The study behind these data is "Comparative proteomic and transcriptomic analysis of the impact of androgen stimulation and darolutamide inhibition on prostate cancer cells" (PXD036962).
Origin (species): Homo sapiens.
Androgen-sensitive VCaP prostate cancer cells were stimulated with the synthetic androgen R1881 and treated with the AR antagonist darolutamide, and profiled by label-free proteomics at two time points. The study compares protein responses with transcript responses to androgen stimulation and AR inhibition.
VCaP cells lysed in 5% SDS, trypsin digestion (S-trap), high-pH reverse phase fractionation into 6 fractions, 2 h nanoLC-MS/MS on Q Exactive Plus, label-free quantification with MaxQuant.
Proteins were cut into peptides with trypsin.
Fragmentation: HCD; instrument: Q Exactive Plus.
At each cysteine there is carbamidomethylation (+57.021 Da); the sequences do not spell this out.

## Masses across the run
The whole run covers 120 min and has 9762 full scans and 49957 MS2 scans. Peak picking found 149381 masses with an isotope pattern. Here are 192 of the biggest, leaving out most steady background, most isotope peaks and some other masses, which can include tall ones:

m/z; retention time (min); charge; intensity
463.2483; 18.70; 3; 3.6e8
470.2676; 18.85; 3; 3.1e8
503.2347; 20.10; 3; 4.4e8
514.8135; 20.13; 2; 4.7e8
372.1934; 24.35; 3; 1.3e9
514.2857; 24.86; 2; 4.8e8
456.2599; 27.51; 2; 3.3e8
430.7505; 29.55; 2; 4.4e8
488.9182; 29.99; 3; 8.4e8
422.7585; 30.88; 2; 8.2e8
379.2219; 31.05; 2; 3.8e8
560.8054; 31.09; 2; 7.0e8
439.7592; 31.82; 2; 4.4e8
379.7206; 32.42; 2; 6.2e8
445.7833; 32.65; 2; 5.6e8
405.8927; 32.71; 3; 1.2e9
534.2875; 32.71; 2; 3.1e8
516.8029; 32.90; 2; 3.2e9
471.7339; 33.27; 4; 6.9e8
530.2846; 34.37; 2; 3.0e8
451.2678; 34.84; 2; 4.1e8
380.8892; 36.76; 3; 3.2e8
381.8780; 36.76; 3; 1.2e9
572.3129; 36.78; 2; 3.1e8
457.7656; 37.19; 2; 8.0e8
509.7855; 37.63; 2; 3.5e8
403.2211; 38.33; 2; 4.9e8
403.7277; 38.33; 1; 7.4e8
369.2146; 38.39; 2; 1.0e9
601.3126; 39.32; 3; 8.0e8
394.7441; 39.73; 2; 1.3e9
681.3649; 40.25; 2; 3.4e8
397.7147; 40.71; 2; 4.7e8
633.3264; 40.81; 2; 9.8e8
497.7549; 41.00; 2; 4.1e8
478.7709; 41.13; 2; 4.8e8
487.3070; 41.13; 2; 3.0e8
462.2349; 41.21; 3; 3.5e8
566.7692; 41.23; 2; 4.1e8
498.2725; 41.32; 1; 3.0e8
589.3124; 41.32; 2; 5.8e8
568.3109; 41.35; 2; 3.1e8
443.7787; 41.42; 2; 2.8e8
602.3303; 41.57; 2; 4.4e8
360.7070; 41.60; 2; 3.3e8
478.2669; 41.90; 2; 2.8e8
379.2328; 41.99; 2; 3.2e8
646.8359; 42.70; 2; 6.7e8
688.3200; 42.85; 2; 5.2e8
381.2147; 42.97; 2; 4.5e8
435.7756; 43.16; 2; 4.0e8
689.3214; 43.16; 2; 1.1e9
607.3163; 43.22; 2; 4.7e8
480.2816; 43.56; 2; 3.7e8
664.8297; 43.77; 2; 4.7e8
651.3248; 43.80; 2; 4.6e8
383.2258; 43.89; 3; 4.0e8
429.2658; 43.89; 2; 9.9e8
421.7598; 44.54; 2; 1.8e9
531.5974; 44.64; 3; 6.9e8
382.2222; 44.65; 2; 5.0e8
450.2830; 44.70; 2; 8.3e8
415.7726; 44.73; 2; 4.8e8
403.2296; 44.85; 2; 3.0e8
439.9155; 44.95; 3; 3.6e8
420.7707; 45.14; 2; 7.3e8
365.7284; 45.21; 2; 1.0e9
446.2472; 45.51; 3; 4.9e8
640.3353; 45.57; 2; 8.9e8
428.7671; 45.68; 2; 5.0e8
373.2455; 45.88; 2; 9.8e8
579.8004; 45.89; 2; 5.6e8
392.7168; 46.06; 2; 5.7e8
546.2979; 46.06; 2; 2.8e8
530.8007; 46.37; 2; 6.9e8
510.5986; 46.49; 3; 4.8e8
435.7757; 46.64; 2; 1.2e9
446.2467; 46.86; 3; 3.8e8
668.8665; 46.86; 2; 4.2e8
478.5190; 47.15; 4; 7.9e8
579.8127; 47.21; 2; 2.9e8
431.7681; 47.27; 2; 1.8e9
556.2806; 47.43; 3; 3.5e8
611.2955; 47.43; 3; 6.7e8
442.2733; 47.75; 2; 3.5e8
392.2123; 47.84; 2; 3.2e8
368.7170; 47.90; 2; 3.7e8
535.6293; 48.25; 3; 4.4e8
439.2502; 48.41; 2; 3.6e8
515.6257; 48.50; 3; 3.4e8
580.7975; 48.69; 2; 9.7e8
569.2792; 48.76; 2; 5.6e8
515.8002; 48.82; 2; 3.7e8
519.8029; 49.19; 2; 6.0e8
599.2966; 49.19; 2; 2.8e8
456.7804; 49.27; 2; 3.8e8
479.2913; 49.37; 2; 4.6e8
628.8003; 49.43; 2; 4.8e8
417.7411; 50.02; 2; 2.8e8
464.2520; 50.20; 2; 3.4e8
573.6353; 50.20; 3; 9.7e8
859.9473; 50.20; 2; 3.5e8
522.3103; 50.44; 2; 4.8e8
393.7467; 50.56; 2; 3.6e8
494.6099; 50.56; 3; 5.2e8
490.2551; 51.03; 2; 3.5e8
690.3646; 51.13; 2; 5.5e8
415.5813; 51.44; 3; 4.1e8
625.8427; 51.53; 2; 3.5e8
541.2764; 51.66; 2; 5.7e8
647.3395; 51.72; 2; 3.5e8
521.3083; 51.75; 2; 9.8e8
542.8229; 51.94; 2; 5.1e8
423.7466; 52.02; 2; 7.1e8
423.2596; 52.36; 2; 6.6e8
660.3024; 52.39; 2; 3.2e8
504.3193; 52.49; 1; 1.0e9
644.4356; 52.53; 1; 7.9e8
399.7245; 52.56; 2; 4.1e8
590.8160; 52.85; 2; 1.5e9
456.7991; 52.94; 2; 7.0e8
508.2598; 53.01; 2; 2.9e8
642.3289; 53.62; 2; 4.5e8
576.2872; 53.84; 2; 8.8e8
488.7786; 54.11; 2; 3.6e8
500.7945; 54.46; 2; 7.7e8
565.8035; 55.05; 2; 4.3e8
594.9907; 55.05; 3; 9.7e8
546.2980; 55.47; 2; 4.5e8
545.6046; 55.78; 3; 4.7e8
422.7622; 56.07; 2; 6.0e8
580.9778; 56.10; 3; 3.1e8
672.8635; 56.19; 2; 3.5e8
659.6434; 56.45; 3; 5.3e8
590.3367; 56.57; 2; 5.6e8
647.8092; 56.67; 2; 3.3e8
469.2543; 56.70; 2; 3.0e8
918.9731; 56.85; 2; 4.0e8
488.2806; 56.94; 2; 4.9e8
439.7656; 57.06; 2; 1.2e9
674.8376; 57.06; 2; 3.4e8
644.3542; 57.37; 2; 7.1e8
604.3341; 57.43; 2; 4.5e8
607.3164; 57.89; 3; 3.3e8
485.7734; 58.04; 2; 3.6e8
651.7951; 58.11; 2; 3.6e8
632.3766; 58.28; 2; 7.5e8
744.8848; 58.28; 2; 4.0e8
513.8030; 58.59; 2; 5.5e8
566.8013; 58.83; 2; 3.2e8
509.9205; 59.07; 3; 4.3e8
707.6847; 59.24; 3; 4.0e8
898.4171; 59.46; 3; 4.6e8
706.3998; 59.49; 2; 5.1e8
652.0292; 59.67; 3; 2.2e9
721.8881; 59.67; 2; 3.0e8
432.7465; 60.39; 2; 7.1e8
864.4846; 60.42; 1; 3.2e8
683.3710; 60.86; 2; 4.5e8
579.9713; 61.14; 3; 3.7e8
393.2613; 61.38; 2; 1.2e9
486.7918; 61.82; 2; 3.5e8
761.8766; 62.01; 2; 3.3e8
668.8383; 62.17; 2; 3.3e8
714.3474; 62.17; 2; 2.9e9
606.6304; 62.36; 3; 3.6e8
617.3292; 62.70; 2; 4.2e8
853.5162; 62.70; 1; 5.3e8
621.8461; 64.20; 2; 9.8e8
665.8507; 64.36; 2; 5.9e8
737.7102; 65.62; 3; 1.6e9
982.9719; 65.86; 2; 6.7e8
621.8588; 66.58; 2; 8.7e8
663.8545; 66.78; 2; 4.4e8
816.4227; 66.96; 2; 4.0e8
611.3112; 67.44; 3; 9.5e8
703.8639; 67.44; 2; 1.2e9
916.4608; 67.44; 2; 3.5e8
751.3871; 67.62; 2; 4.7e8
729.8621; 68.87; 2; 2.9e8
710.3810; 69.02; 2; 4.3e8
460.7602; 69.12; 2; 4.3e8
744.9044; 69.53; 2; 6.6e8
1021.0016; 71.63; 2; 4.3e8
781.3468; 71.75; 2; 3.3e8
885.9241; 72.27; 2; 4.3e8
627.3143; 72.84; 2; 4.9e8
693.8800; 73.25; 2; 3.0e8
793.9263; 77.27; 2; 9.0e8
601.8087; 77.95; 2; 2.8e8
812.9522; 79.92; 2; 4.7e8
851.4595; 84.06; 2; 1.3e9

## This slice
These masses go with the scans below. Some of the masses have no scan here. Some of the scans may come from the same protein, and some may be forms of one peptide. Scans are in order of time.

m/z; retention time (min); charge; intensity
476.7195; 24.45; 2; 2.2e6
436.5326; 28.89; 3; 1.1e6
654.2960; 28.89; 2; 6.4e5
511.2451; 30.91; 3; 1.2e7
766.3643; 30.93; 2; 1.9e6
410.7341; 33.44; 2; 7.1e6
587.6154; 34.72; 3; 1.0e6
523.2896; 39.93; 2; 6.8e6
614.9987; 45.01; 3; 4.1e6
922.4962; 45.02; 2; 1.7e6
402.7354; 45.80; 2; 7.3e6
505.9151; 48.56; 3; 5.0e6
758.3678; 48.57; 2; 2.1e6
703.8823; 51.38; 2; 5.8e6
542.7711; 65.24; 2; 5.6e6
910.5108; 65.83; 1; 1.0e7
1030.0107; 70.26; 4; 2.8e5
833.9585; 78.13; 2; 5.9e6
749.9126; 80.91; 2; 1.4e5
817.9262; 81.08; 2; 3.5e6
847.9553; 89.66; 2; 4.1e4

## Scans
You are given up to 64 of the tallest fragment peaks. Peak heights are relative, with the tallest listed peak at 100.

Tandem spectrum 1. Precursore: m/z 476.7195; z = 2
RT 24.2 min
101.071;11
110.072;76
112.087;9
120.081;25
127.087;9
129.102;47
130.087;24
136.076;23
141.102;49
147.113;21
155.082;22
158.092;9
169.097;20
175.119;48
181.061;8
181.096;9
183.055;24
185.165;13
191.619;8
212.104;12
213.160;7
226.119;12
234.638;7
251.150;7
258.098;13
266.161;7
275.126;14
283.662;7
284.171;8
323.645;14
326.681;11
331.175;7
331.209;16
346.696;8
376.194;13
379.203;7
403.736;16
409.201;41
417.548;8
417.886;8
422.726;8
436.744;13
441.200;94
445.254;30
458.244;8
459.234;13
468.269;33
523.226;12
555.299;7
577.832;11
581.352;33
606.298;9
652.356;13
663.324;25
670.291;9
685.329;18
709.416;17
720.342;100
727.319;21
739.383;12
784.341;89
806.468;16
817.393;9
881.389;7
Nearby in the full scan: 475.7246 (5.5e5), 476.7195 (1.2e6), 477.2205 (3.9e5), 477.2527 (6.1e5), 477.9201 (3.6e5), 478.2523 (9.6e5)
Peptide call: APGGFM[Oxidation]SNR, confident
Fragment annotation: 175.119 -> y1+, 376.194 -> y3+, 523.226 -> y4+, 670.291 -> y5+, 727.319 -> y6+, 784.341 -> y7+, 881.389 -> y8+, 441.200 -> y8++, 169.097 -> b2+, 226.119 -> b3+, 158.092 -> y1-NH3+, 459.234 -> y4-CH4SO+, 606.298 -> y5-CH4SO+, 663.324 -> y6-CH4SO+, 720.342 -> y7-CH4SO+, 817.393 -> y8-CH4SO+, 409.201 -> y8-CH4SO++, 141.102 -> a2+, 212.104 -> internal PGG, 112.087 -> immonium R-NH3, 120.081 -> immonium F

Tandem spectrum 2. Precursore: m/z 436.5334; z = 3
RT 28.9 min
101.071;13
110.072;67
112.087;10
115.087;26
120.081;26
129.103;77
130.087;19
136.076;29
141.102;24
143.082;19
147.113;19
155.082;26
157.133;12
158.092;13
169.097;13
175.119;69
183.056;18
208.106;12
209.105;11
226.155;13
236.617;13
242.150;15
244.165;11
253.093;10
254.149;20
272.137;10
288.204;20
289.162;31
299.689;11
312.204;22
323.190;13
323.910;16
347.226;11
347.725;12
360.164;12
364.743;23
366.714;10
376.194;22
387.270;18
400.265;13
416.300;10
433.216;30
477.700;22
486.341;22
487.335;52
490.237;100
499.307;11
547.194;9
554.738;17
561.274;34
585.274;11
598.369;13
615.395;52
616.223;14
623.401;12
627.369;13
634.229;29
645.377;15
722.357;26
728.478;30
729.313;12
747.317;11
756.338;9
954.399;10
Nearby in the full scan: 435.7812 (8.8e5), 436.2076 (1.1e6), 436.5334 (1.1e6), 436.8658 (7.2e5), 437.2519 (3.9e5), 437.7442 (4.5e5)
Peptide call: M[Oxidation]FHDSLAGGSGGR, confident
Fragment annotation: 175.119 -> y1+, 289.162 -> y3+, 376.194 -> y4+, 433.216 -> y5+, 490.237 -> y6+, 561.274 -> y7+, 547.194 -> b4+, 634.229 -> b5+, 747.317 -> b6+, 158.092 -> y1-NH3+, 272.137 -> y3-NH3+, 208.106 -> y5-H2O++, 236.617 -> y6-H2O++, 616.223 -> b5-H2O+, 242.150 -> internal LAG, 110.072 -> immonium H, 112.087 -> immonium R-NH3, 120.081 -> immonium F

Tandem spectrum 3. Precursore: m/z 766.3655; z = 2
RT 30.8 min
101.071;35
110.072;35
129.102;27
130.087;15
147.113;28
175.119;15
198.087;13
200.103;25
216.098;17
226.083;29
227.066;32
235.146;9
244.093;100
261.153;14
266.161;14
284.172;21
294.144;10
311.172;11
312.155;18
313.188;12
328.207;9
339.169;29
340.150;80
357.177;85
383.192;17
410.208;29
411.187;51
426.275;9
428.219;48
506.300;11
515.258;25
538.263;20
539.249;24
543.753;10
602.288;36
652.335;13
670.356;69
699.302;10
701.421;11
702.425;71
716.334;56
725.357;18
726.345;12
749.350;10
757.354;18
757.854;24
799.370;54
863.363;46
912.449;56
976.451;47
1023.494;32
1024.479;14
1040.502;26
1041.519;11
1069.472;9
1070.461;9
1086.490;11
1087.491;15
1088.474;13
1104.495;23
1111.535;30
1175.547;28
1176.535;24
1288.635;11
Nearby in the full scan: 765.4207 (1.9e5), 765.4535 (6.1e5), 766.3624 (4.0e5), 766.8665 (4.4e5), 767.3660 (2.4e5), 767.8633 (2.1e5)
Peptide call: QDLAQLM[Oxidation]NSSGSHK, confident
Fragment annotation: 147.113 -> y1+, 284.172 -> y2+, 515.258 -> y5+, 602.288 -> y6+, 716.334 -> y7+, 863.363 -> y8+, 976.451 -> y9+, 1175.547 -> y11+, 1288.635 -> y12+, 244.093 -> b2+, 357.177 -> b3+, 428.219 -> b4+, 1104.495 -> b10+, 129.102 -> y1-H2O+, 130.087 -> y1-NH3+, 266.161 -> y2-H2O+, 699.302 -> y7-NH3+, 912.449 -> y9-CH4SO+, 543.753 -> y10-H2O++, 226.083 -> b2-H2O+, 227.066 -> b2-NH3+, 339.169 -> b3-H2O+, 340.150 -> b3-NH3+, 410.208 -> b4-H2O+, 411.187 -> b4-NH3+, 538.263 -> b5-H2O+, 539.249 -> b5-NH3+, 652.335 -> b6-NH3+, 799.370 -> b7-NH3+, 1040.502 -> b10-CH4SO+, 1086.490 -> b10-H2O+, 101.071 -> a1+, 216.098 -> a2+, 757.354 -> prec-H2O++, 757.854 -> prec-NH3++, 200.103 -> internal AQ, 313.188 -> internal LAQ, 426.275 -> internal LAQL, 110.072 -> immonium H, 1087.491 -> b10-H2O+ isotope

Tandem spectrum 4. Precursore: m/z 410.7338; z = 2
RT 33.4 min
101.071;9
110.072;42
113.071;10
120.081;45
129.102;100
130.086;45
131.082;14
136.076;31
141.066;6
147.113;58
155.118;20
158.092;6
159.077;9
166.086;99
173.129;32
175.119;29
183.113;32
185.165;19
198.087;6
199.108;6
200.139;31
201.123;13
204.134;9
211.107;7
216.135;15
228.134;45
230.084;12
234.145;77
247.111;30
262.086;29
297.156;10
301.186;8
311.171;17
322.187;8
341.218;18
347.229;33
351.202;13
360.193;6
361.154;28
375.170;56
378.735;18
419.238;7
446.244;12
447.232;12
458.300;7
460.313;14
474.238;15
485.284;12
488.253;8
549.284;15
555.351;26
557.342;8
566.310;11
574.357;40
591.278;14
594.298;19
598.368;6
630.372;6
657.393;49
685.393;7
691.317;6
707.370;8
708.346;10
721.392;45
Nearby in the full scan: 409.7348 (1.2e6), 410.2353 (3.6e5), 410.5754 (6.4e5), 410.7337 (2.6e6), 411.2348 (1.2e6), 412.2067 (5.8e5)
Peptide call: VM[Oxidation]NLISK, confident
Fragment annotation: 147.113 -> y1+, 234.145 -> y2+, 347.229 -> y3+, 460.313 -> y4+, 574.357 -> y5+, 721.392 -> y6+, 247.111 -> b2+, 361.154 -> b3+, 474.238 -> b4+, 129.102 -> y1-H2O+, 130.086 -> y1-NH3+, 216.135 -> y2-H2O+, 657.393 -> y6-CH4SO+, 183.113 -> b2-CH4SO+, 297.156 -> b3-CH4SO+, 446.244 -> a4+, 378.735 -> prec-CH4SO++, 341.218 -> internal NLI, 375.170 -> internal M[Oxidation]NL, 488.253 -> internal M[Oxidation]NLI

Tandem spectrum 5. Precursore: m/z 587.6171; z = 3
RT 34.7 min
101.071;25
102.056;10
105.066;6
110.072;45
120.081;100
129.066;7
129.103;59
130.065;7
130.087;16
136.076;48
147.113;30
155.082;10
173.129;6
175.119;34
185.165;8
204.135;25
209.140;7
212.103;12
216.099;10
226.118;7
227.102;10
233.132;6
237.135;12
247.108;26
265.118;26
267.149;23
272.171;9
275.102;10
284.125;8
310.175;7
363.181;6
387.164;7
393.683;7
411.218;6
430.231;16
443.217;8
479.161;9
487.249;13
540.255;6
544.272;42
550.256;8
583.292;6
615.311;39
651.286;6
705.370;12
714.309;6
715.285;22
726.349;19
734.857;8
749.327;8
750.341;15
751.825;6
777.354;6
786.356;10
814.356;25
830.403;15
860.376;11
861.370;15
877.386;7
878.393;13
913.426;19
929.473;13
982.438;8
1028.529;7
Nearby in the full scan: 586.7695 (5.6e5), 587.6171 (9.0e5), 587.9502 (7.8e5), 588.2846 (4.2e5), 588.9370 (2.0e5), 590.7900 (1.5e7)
Peptide call: EYGM[Oxidation]VHVVSQAGGPEGK, confident
Fragment annotation: 147.113 -> y1+, 204.135 -> y2+, 430.231 -> y4+, 487.249 -> y5+, 544.272 -> y6+, 615.311 -> y7+, 830.403 -> y9+, 929.473 -> y10+, 1028.529 -> y11+, 583.292 -> y12++, 734.857 -> y15++, 129.103 -> y1-H2O+, 130.087 -> y1-NH3+, 726.349 -> y8-NH3+, 363.181 -> y8-H2O++, 275.102 -> b2-H2O+, 479.161 -> b4-H2O+, 715.285 -> b6-H2O+, 814.356 -> b7-H2O+, 913.426 -> b8-H2O+, 102.056 -> a1+, 265.118 -> a2+, 129.066 -> internal AG, 155.082 -> internal GP, 209.140 -> internal VH-CO, 212.103 -> internal GGP, 216.099 -> internal SQ, 227.102 -> internal PE, 237.135 -> internal VH, 284.125 -> internal GPE, 101.071 -> immonium Q, 110.072 -> immonium H, 136.076 -> immonium Y

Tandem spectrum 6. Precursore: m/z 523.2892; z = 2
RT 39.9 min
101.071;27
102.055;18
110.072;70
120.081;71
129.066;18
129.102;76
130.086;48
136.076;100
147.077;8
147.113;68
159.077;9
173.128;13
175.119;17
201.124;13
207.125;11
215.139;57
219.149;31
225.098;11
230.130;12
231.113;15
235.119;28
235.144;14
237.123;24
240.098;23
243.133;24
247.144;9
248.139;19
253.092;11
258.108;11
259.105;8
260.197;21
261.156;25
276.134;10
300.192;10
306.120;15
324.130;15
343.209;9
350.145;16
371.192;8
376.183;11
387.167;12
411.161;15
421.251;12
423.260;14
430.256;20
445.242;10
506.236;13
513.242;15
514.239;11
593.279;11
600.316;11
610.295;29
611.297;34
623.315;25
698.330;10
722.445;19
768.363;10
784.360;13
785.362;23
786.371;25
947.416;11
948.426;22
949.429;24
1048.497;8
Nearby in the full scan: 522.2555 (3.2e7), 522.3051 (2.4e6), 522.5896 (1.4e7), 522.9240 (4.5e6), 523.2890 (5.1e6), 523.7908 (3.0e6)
Peptide call: GEHSIVYLK, confident
Fragment annotation: 147.113 -> y1+, 260.197 -> y2+, 423.260 -> y3+, 722.445 -> y6+, 430.256 -> y7++, 324.130 -> b3+, 411.161 -> b4+, 623.315 -> b6+, 786.371 -> b7+, 129.102 -> y1-H2O+, 130.086 -> y1-NH3+, 421.251 -> y7-H2O++, 306.120 -> b3-H2O+, 506.236 -> b5-H2O+, 768.363 -> b7-H2O+, 159.077 -> a2+, 300.192 -> internal SIV, 102.055 -> immonium E, 110.072 -> immonium H, 136.076 -> immonium Y

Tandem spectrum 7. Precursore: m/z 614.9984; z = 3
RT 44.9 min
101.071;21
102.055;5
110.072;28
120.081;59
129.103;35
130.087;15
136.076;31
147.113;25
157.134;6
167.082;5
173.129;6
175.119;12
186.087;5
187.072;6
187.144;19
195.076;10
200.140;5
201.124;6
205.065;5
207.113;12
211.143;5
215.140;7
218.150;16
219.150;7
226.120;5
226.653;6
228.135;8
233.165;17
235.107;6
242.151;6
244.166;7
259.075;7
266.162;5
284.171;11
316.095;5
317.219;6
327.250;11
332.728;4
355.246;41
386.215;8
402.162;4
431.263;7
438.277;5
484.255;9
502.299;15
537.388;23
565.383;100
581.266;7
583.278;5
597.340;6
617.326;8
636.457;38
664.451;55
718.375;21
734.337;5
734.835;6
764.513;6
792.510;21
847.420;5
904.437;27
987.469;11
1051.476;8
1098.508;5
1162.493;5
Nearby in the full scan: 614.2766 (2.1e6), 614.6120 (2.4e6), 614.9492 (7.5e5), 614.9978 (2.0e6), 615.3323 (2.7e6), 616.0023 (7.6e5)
Peptide call: RVVPLVQM[Oxidation]GETDANVAK, confident
Fragment annotation: 147.113 -> y1+, 218.150 -> y2+, 317.219 -> y3+, 431.263 -> y4+, 502.299 -> y5+, 617.326 -> y6+, 718.375 -> y7+, 847.420 -> y8+, 904.437 -> y9+, 1051.476 -> y10+, 355.246 -> b3+, 226.653 -> b4++, 565.383 -> b5+, 664.451 -> b6+, 332.728 -> b6++, 792.510 -> b7+, 129.103 -> y1-H2O+, 130.087 -> y1-NH3+, 200.140 -> y2-H2O+, 201.124 -> y2-NH3+, 987.469 -> y10-CH4SO+, 581.266 -> y11-H2O++, 120.081 -> b2-NH3++, 327.250 -> a3+, 537.388 -> a5+, 636.457 -> a6+, 764.513 -> a7+, 186.087 -> internal AN, 187.072 -> internal GE, 205.065 -> internal M[Oxidation]G, 211.143 -> internal PL, 228.135 -> internal VQ, 402.162 -> internal TDAN, 101.071 -> immonium Q, 102.055 -> immonium E

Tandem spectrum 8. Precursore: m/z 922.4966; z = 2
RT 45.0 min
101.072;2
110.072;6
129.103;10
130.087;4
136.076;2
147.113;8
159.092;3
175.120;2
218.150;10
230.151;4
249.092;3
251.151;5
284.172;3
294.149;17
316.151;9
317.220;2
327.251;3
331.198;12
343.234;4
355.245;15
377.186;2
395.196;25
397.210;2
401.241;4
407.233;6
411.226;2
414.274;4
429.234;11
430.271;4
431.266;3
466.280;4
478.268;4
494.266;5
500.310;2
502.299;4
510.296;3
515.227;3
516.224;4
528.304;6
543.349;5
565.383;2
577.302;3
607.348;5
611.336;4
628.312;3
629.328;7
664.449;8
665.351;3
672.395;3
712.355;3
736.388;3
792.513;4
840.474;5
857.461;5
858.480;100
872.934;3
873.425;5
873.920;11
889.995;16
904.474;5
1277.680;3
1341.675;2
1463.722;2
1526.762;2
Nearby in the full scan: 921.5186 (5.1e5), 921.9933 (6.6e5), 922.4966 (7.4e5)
Peptide call: RVVPLVQM[Oxidation]GETDANVAK picked at isotope +1, confident
Fragment annotation: 147.113 -> y1+, 218.150 -> y2+, 317.220 -> y3+, 431.266 -> y4+, 502.299 -> y5+, 355.245 -> b3+, 565.383 -> b5+, 664.449 -> b6+, 792.513 -> b7+, 1341.675 -> b12+, 1526.762 -> b14+, 129.103 -> y1-H2O+, 130.087 -> y1-NH3+, 1277.680 -> b12-CH4SO+, 327.251 -> a3+, 889.995 -> prec-CH4SO++, 101.072 -> immonium Q

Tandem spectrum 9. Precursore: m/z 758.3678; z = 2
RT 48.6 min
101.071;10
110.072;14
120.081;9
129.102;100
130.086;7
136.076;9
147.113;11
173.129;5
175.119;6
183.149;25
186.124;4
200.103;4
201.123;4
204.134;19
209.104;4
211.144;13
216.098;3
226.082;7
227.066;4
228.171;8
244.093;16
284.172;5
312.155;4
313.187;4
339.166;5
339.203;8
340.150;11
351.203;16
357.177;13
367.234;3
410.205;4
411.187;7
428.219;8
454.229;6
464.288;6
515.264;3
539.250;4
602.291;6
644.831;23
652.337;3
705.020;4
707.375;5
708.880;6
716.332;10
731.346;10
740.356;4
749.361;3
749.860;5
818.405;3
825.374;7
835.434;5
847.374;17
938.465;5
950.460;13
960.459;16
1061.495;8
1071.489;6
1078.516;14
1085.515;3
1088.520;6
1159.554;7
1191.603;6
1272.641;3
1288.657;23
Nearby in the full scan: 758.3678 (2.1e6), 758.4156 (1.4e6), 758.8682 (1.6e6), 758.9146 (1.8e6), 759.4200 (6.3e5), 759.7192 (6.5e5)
Against scan 3, this peptide measures about 16.00 Da lighter. Shared peaks include that scan's b2+, b3+, b4+, y1+, y2+, y5+, y6+ and y7+. Shifted by that mass: that scan's y8+ to 847.374, y9+ to 960.459, y11+ to 1159.554, y12+ to 1272.641.
Peptide call: QDLAQLMNSSGSHK, confident
Fragment annotation: 147.113 -> y1+, 284.172 -> y2+, 515.264 -> y5+, 602.291 -> y6+, 716.332 -> y7+, 847.374 -> y8+, 960.459 -> y9+, 1159.554 -> y11+, 1272.641 -> y12+, 244.093 -> b2+, 357.177 -> b3+, 428.219 -> b4+, 129.102 -> y1-H2O+, 130.086 -> y1-NH3+, 226.082 -> b2-H2O+, 227.066 -> b2-NH3+, 339.166 -> b3-H2O+, 340.150 -> b3-NH3+, 410.205 -> b4-H2O+, 411.187 -> b4-NH3+, 539.250 -> b5-NH3+, 652.337 -> b6-NH3+, 1071.489 -> b10-NH3+, 101.071 -> a1+, 216.098 -> a2+, 749.361 -> prec-H2O++, 313.187 -> internal LAQ, 110.072 -> immonium H, 749.860 -> prec-H2O++ isotope
Probable second peptide in the scan: VKPLQDQNELFGK, 2+, precursor 758.41. Ions: 204.134 -> y2+, 228.171 -> b2+, 351.203 -> y3+, 464.288 -> y4+, 707.375 -> y6+, 835.434 -> y7+, 950.460 -> y8+, 1078.516 -> y9+, 1191.603 -> y10+, 1288.657 -> y11+

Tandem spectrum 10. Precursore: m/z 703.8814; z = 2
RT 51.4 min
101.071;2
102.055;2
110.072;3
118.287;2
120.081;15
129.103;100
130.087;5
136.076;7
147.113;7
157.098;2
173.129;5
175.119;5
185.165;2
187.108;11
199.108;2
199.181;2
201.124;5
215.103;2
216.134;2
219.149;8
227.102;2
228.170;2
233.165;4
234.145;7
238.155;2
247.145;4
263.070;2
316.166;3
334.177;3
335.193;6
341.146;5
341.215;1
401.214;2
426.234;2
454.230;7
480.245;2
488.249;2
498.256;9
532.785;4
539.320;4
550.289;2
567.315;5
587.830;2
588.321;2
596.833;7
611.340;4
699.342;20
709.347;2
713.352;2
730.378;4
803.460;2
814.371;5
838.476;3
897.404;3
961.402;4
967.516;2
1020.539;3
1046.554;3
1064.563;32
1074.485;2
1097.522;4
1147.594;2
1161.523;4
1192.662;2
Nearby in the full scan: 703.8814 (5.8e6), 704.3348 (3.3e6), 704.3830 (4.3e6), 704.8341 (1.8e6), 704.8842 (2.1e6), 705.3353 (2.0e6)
Peptide call: DVKPENLLYTSK, confident
Fragment annotation: 147.113 -> y1+, 234.145 -> y2+, 335.193 -> y3+, 498.256 -> y4+, 611.340 -> y5+, 967.516 -> y8+, 1064.563 -> y9+, 532.785 -> y9++, 1192.662 -> y10+, 596.833 -> y10++, 215.103 -> b2+, 129.103 -> y1-H2O+, 130.087 -> y1-NH3+, 216.134 -> y2-H2O+, 480.245 -> y4-H2O+, 1046.554 -> y9-H2O+, 587.830 -> y10-H2O++, 588.321 -> y10-NH3++, 187.108 -> a2+, 341.146 -> internal PEN, 454.230 -> internal PENL, 567.315 -> internal PENLL, 730.378 -> internal PENLLY, 102.055 -> immonium E, 136.076 -> immonium Y

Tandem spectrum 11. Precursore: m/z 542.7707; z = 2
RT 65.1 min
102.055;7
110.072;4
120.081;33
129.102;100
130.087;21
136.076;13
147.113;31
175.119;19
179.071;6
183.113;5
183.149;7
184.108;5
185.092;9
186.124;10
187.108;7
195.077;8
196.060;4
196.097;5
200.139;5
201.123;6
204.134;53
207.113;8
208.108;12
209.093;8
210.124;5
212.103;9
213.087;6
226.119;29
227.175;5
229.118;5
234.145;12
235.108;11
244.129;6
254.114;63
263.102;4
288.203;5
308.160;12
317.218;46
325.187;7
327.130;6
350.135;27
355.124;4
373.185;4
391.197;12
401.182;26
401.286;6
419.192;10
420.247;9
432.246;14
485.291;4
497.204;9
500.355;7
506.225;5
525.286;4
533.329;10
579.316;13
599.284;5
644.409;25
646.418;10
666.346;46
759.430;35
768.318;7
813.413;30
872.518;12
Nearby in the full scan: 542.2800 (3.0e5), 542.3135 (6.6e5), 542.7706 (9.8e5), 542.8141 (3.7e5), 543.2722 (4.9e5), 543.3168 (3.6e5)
Peptide call: [Formyl]-DKFSFDLGK, probable
Fragment annotation: 147.113 -> y1+, 204.134 -> y2+, 317.218 -> y3+, 432.246 -> y4+, 579.316 -> y5+, 666.346 -> y6+, 813.413 -> y7+, 419.192 -> b3+, 506.225 -> b4+, 768.318 -> b6+, 129.102 -> y1-H2O+, 130.087 -> y1-NH3+, 186.124 -> y2-H2O+, 187.108 -> y2-NH3+, 254.114 -> b2-H2O+, 401.182 -> b3-H2O+, 244.129 -> a2+, 391.197 -> a3+, 201.123 -> internal DL-CO, 207.113 -> internal FS-CO, 229.118 -> internal DL, 235.108 -> internal FS, 263.102 -> internal FD, 350.135 -> internal SFD, 497.204 -> internal FSFD, 120.081 -> immonium F

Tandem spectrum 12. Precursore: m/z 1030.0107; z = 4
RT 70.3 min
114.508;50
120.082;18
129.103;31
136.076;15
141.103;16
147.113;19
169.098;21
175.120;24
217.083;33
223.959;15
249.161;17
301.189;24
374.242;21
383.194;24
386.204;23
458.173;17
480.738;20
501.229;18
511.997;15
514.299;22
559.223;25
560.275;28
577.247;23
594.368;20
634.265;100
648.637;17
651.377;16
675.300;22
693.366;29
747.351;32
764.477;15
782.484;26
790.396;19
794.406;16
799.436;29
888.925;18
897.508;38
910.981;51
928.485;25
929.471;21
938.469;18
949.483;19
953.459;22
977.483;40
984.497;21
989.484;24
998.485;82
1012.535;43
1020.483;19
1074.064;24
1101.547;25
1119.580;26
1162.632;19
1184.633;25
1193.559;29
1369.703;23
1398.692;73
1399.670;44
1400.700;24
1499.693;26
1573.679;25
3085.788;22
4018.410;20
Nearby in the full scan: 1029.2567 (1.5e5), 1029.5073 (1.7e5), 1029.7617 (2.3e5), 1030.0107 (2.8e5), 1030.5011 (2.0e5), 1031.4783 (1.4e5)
Peptide call: TDPGTATNHQGLPAVDSEILEM[Oxidation]PPEKADGVVEGIDVNGPK picked at isotope +3, probable
Fragment annotation: 147.113 -> y1+, 301.189 -> y3+, 514.299 -> y5+, 799.436 -> y8+, 928.485 -> y9+, 1369.703 -> y14+, 910.981 -> y18++, 984.497 -> y19++, 1119.580 -> y32+++, 217.083 -> b2+, 1193.559 -> b12+, 129.103 -> y1-H2O+, 1399.670 -> b27-H2O++, 383.194 -> internal PAVD

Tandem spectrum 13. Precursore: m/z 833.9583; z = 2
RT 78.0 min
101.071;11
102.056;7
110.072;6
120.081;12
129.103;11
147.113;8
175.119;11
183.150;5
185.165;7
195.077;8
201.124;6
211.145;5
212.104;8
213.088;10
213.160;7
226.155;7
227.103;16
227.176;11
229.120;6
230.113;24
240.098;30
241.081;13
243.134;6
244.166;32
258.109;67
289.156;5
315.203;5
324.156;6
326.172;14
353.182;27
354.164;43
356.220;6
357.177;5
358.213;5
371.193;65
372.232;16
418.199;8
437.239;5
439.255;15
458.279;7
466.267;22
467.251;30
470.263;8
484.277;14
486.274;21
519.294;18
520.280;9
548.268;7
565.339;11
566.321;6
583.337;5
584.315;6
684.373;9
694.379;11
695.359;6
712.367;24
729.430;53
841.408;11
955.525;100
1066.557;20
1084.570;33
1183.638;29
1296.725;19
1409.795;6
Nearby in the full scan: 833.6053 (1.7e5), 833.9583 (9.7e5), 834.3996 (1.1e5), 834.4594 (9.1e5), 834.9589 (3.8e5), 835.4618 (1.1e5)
Peptide call: QEILVEPEPLFGAPK, confident
Fragment annotation: 147.113 -> y1+, 244.166 -> y2+, 315.203 -> y3+, 519.294 -> y5+, 729.430 -> y7+, 955.525 -> y9+, 1084.570 -> y10+, 1183.638 -> y11+, 1296.725 -> y12+, 1409.795 -> y13+, 258.109 -> b2+, 371.193 -> b3+, 484.277 -> b4+, 129.103 -> y1-H2O+, 226.155 -> y2-H2O+, 1066.557 -> y10-H2O+, 240.098 -> b2-H2O+, 241.081 -> b2-NH3+, 353.182 -> b3-H2O+, 354.164 -> b3-NH3+, 466.267 -> b4-H2O+, 467.251 -> b4-NH3+, 565.339 -> b5-H2O+, 566.321 -> b5-NH3+, 694.379 -> b6-H2O+, 695.359 -> b6-NH3+, 101.071 -> a1+, 230.113 -> a2+, 183.150 -> internal PL-CO, 185.165 -> internal LV-CO, 201.124 -> internal VE-CO, 211.145 -> internal PL, 213.160 -> internal LV, 227.103 -> internal EP, 227.176 -> internal IL, 229.120 -> internal VE, 243.134 -> internal EI, 324.156 -> internal PEP, 326.172 -> internal VEP, 356.220 -> internal EIL, 358.213 -> internal PLF, 437.239 -> internal PEPL, 439.255 -> internal LVEP, 486.274 -> internal PLFGA, 102.056 -> immonium E, 120.081 -> immonium F

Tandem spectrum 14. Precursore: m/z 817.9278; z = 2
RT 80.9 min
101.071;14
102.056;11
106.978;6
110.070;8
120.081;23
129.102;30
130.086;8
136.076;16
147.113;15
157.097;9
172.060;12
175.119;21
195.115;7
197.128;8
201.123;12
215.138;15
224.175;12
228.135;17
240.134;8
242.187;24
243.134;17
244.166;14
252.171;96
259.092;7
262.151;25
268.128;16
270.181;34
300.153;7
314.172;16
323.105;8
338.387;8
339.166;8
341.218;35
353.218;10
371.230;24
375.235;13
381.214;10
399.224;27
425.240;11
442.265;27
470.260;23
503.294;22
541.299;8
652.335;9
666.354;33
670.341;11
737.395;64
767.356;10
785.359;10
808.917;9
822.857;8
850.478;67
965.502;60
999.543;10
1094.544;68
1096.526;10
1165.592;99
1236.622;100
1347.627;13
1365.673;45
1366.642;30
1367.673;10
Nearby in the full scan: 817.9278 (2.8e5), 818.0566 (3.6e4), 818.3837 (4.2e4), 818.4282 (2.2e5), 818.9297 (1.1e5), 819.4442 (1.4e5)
Peptide call: [Formyl]-KLEAAEDIAYQLSR, probable
Fragment annotation: 175.119 -> y1+, 262.151 -> y2+, 375.235 -> y3+, 503.294 -> y4+, 666.354 -> y5+, 737.395 -> y6+, 850.478 -> y7+, 965.502 -> y8+, 1094.544 -> y9+, 1165.592 -> y10+, 1236.622 -> y11+, 1365.673 -> y12+, 157.097 -> b1+, 270.181 -> b2+, 399.224 -> b3+, 470.260 -> b4+, 541.299 -> b5+, 670.341 -> b6+, 252.171 -> b2-H2O+, 381.214 -> b3-H2O+, 652.335 -> b6-H2O+, 767.356 -> b7-H2O+, 129.102 -> a1+, 242.187 -> a2+, 371.230 -> a3+, 442.265 -> a4+, 808.917 -> prec-H2O++, 201.123 -> internal LS, 215.138 -> internal LE-CO, 243.134 -> internal LE, 300.153 -> internal DIA, 314.172 -> internal LEA, 101.071 -> immonium Q, 102.056 -> immonium E, 136.076 -> immonium Y

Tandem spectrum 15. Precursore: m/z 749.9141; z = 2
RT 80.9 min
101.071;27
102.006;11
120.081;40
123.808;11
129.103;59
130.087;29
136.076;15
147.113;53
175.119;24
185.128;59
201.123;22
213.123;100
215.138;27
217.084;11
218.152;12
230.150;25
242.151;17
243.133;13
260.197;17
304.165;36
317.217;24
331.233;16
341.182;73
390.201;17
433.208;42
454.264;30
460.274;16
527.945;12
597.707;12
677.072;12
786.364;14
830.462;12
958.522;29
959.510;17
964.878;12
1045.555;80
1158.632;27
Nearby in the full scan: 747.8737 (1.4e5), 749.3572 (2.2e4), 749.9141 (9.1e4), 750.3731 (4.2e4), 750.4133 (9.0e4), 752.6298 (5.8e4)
Peptide call: [Formyl]-AIQLSGAEQLEALK, probable
Fragment annotation: 147.113 -> y1+, 260.197 -> y2+, 331.233 -> y3+, 460.274 -> y4+, 830.462 -> y7+, 958.522 -> y9+, 1045.555 -> y10+, 1158.632 -> y11+, 213.123 -> b2+, 341.182 -> b3+, 454.264 -> b4+, 129.103 -> y1-H2O+, 130.087 -> y1-NH3+, 185.128 -> a2+, 201.123 -> internal LS, 215.138 -> internal LE-CO, 242.151 -> internal IQ, 243.133 -> internal LE, 101.071 -> immonium Q

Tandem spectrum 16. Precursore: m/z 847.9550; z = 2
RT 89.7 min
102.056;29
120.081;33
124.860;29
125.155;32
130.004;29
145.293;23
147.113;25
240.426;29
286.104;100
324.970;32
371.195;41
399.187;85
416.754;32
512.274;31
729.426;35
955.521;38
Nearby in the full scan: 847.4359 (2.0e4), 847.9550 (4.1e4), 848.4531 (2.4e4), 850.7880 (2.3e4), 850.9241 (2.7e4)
Peptide call: [Formyl]-QEILVEPEPLFGAPK, possible
Fragment annotation: 147.113 -> y1+, 729.426 -> y7+, 955.521 -> y9+, 286.104 -> b2+, 399.187 -> b3+, 512.274 -> b4+, 371.195 -> a3+, 102.056 -> immonium E, 120.081 -> immonium F

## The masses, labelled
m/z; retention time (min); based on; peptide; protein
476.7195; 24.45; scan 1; APGGFM[Oxidation]SNR; SCYL1
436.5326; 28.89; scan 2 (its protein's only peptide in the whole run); M[Oxidation]FHDSLAGGSGGR; INTS5 (rests on one peptide)
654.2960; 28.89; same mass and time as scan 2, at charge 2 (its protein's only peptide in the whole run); M[Oxidation]FHDSLAGGSGGR; INTS5 (rests on one peptide)
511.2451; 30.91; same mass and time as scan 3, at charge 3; QDLAQLM[Oxidation]NSSGSHK; COPS4
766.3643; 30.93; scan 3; QDLAQLM[Oxidation]NSSGSHK; COPS4
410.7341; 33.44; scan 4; VM[Oxidation]NLISK; ST13 (or a close relative)
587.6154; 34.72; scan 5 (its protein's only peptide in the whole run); EYGM[Oxidation]VHVVSQAGGPEGK; SPPL2B (rests on one peptide)
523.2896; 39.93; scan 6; GEHSIVYLK; FKBP4
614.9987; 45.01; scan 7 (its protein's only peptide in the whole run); RVVPLVQM[Oxidation]GETDANVAK; MMAB (rests on one peptide)
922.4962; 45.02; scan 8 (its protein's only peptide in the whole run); RVVPLVQM[Oxidation]GETDANVAK picked at isotope +1; MMAB (rests on one peptide)
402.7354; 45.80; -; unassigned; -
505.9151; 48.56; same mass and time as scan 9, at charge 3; QDLAQLMNSSGSHK; COPS4
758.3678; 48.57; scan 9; QDLAQLMNSSGSHK; COPS4
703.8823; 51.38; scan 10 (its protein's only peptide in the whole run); DVKPENLLYTSK; MAPKAPK2 (or a close relative) (rests on one peptide)
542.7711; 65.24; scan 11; [Formyl]-DKFSFDLGK; FKBP4
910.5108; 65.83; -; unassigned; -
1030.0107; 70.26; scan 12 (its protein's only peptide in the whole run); TDPGTATNHQGLPAVDSEILEM[Oxidation]PPEKADGVVEGIDVNGPK picked at isotope +3; UBXN7 (rests on one peptide)
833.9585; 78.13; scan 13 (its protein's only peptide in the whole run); QEILVEPEPLFGAPK; UBXN7 (rests on one peptide)
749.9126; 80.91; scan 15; [Formyl]-AIQLSGAEQLEALK; COPS4
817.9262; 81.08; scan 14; [Formyl]-KLEAAEDIAYQLSR; PHB1
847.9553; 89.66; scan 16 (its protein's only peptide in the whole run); [Formyl]-QEILVEPEPLFGAPK (only a guess); UBXN7, if the peptide is right (rests on one peptide)

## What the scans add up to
- Scans 3, 9 and 15: 2 peptides of COP9 signalosome complex subunit 4 (COPS4, Q9BT78). These scans cover residues 7-20 and 33-46 of its 406 residues.
- Scans 6 and 11: 2 peptides of Peptidyl-prolyl cis-trans isomerase FKBP4 (FKBP4, Q02790). These scans cover residues 75-83 and 214-222 of its 459 residues.
- Scans 12 and 13: 2 peptides of UBX domain-containing protein 7 (UBXN7, O94888). These scans cover residues 85-99 and 373-412 of its 489 residues. Scan 16 may belong here too.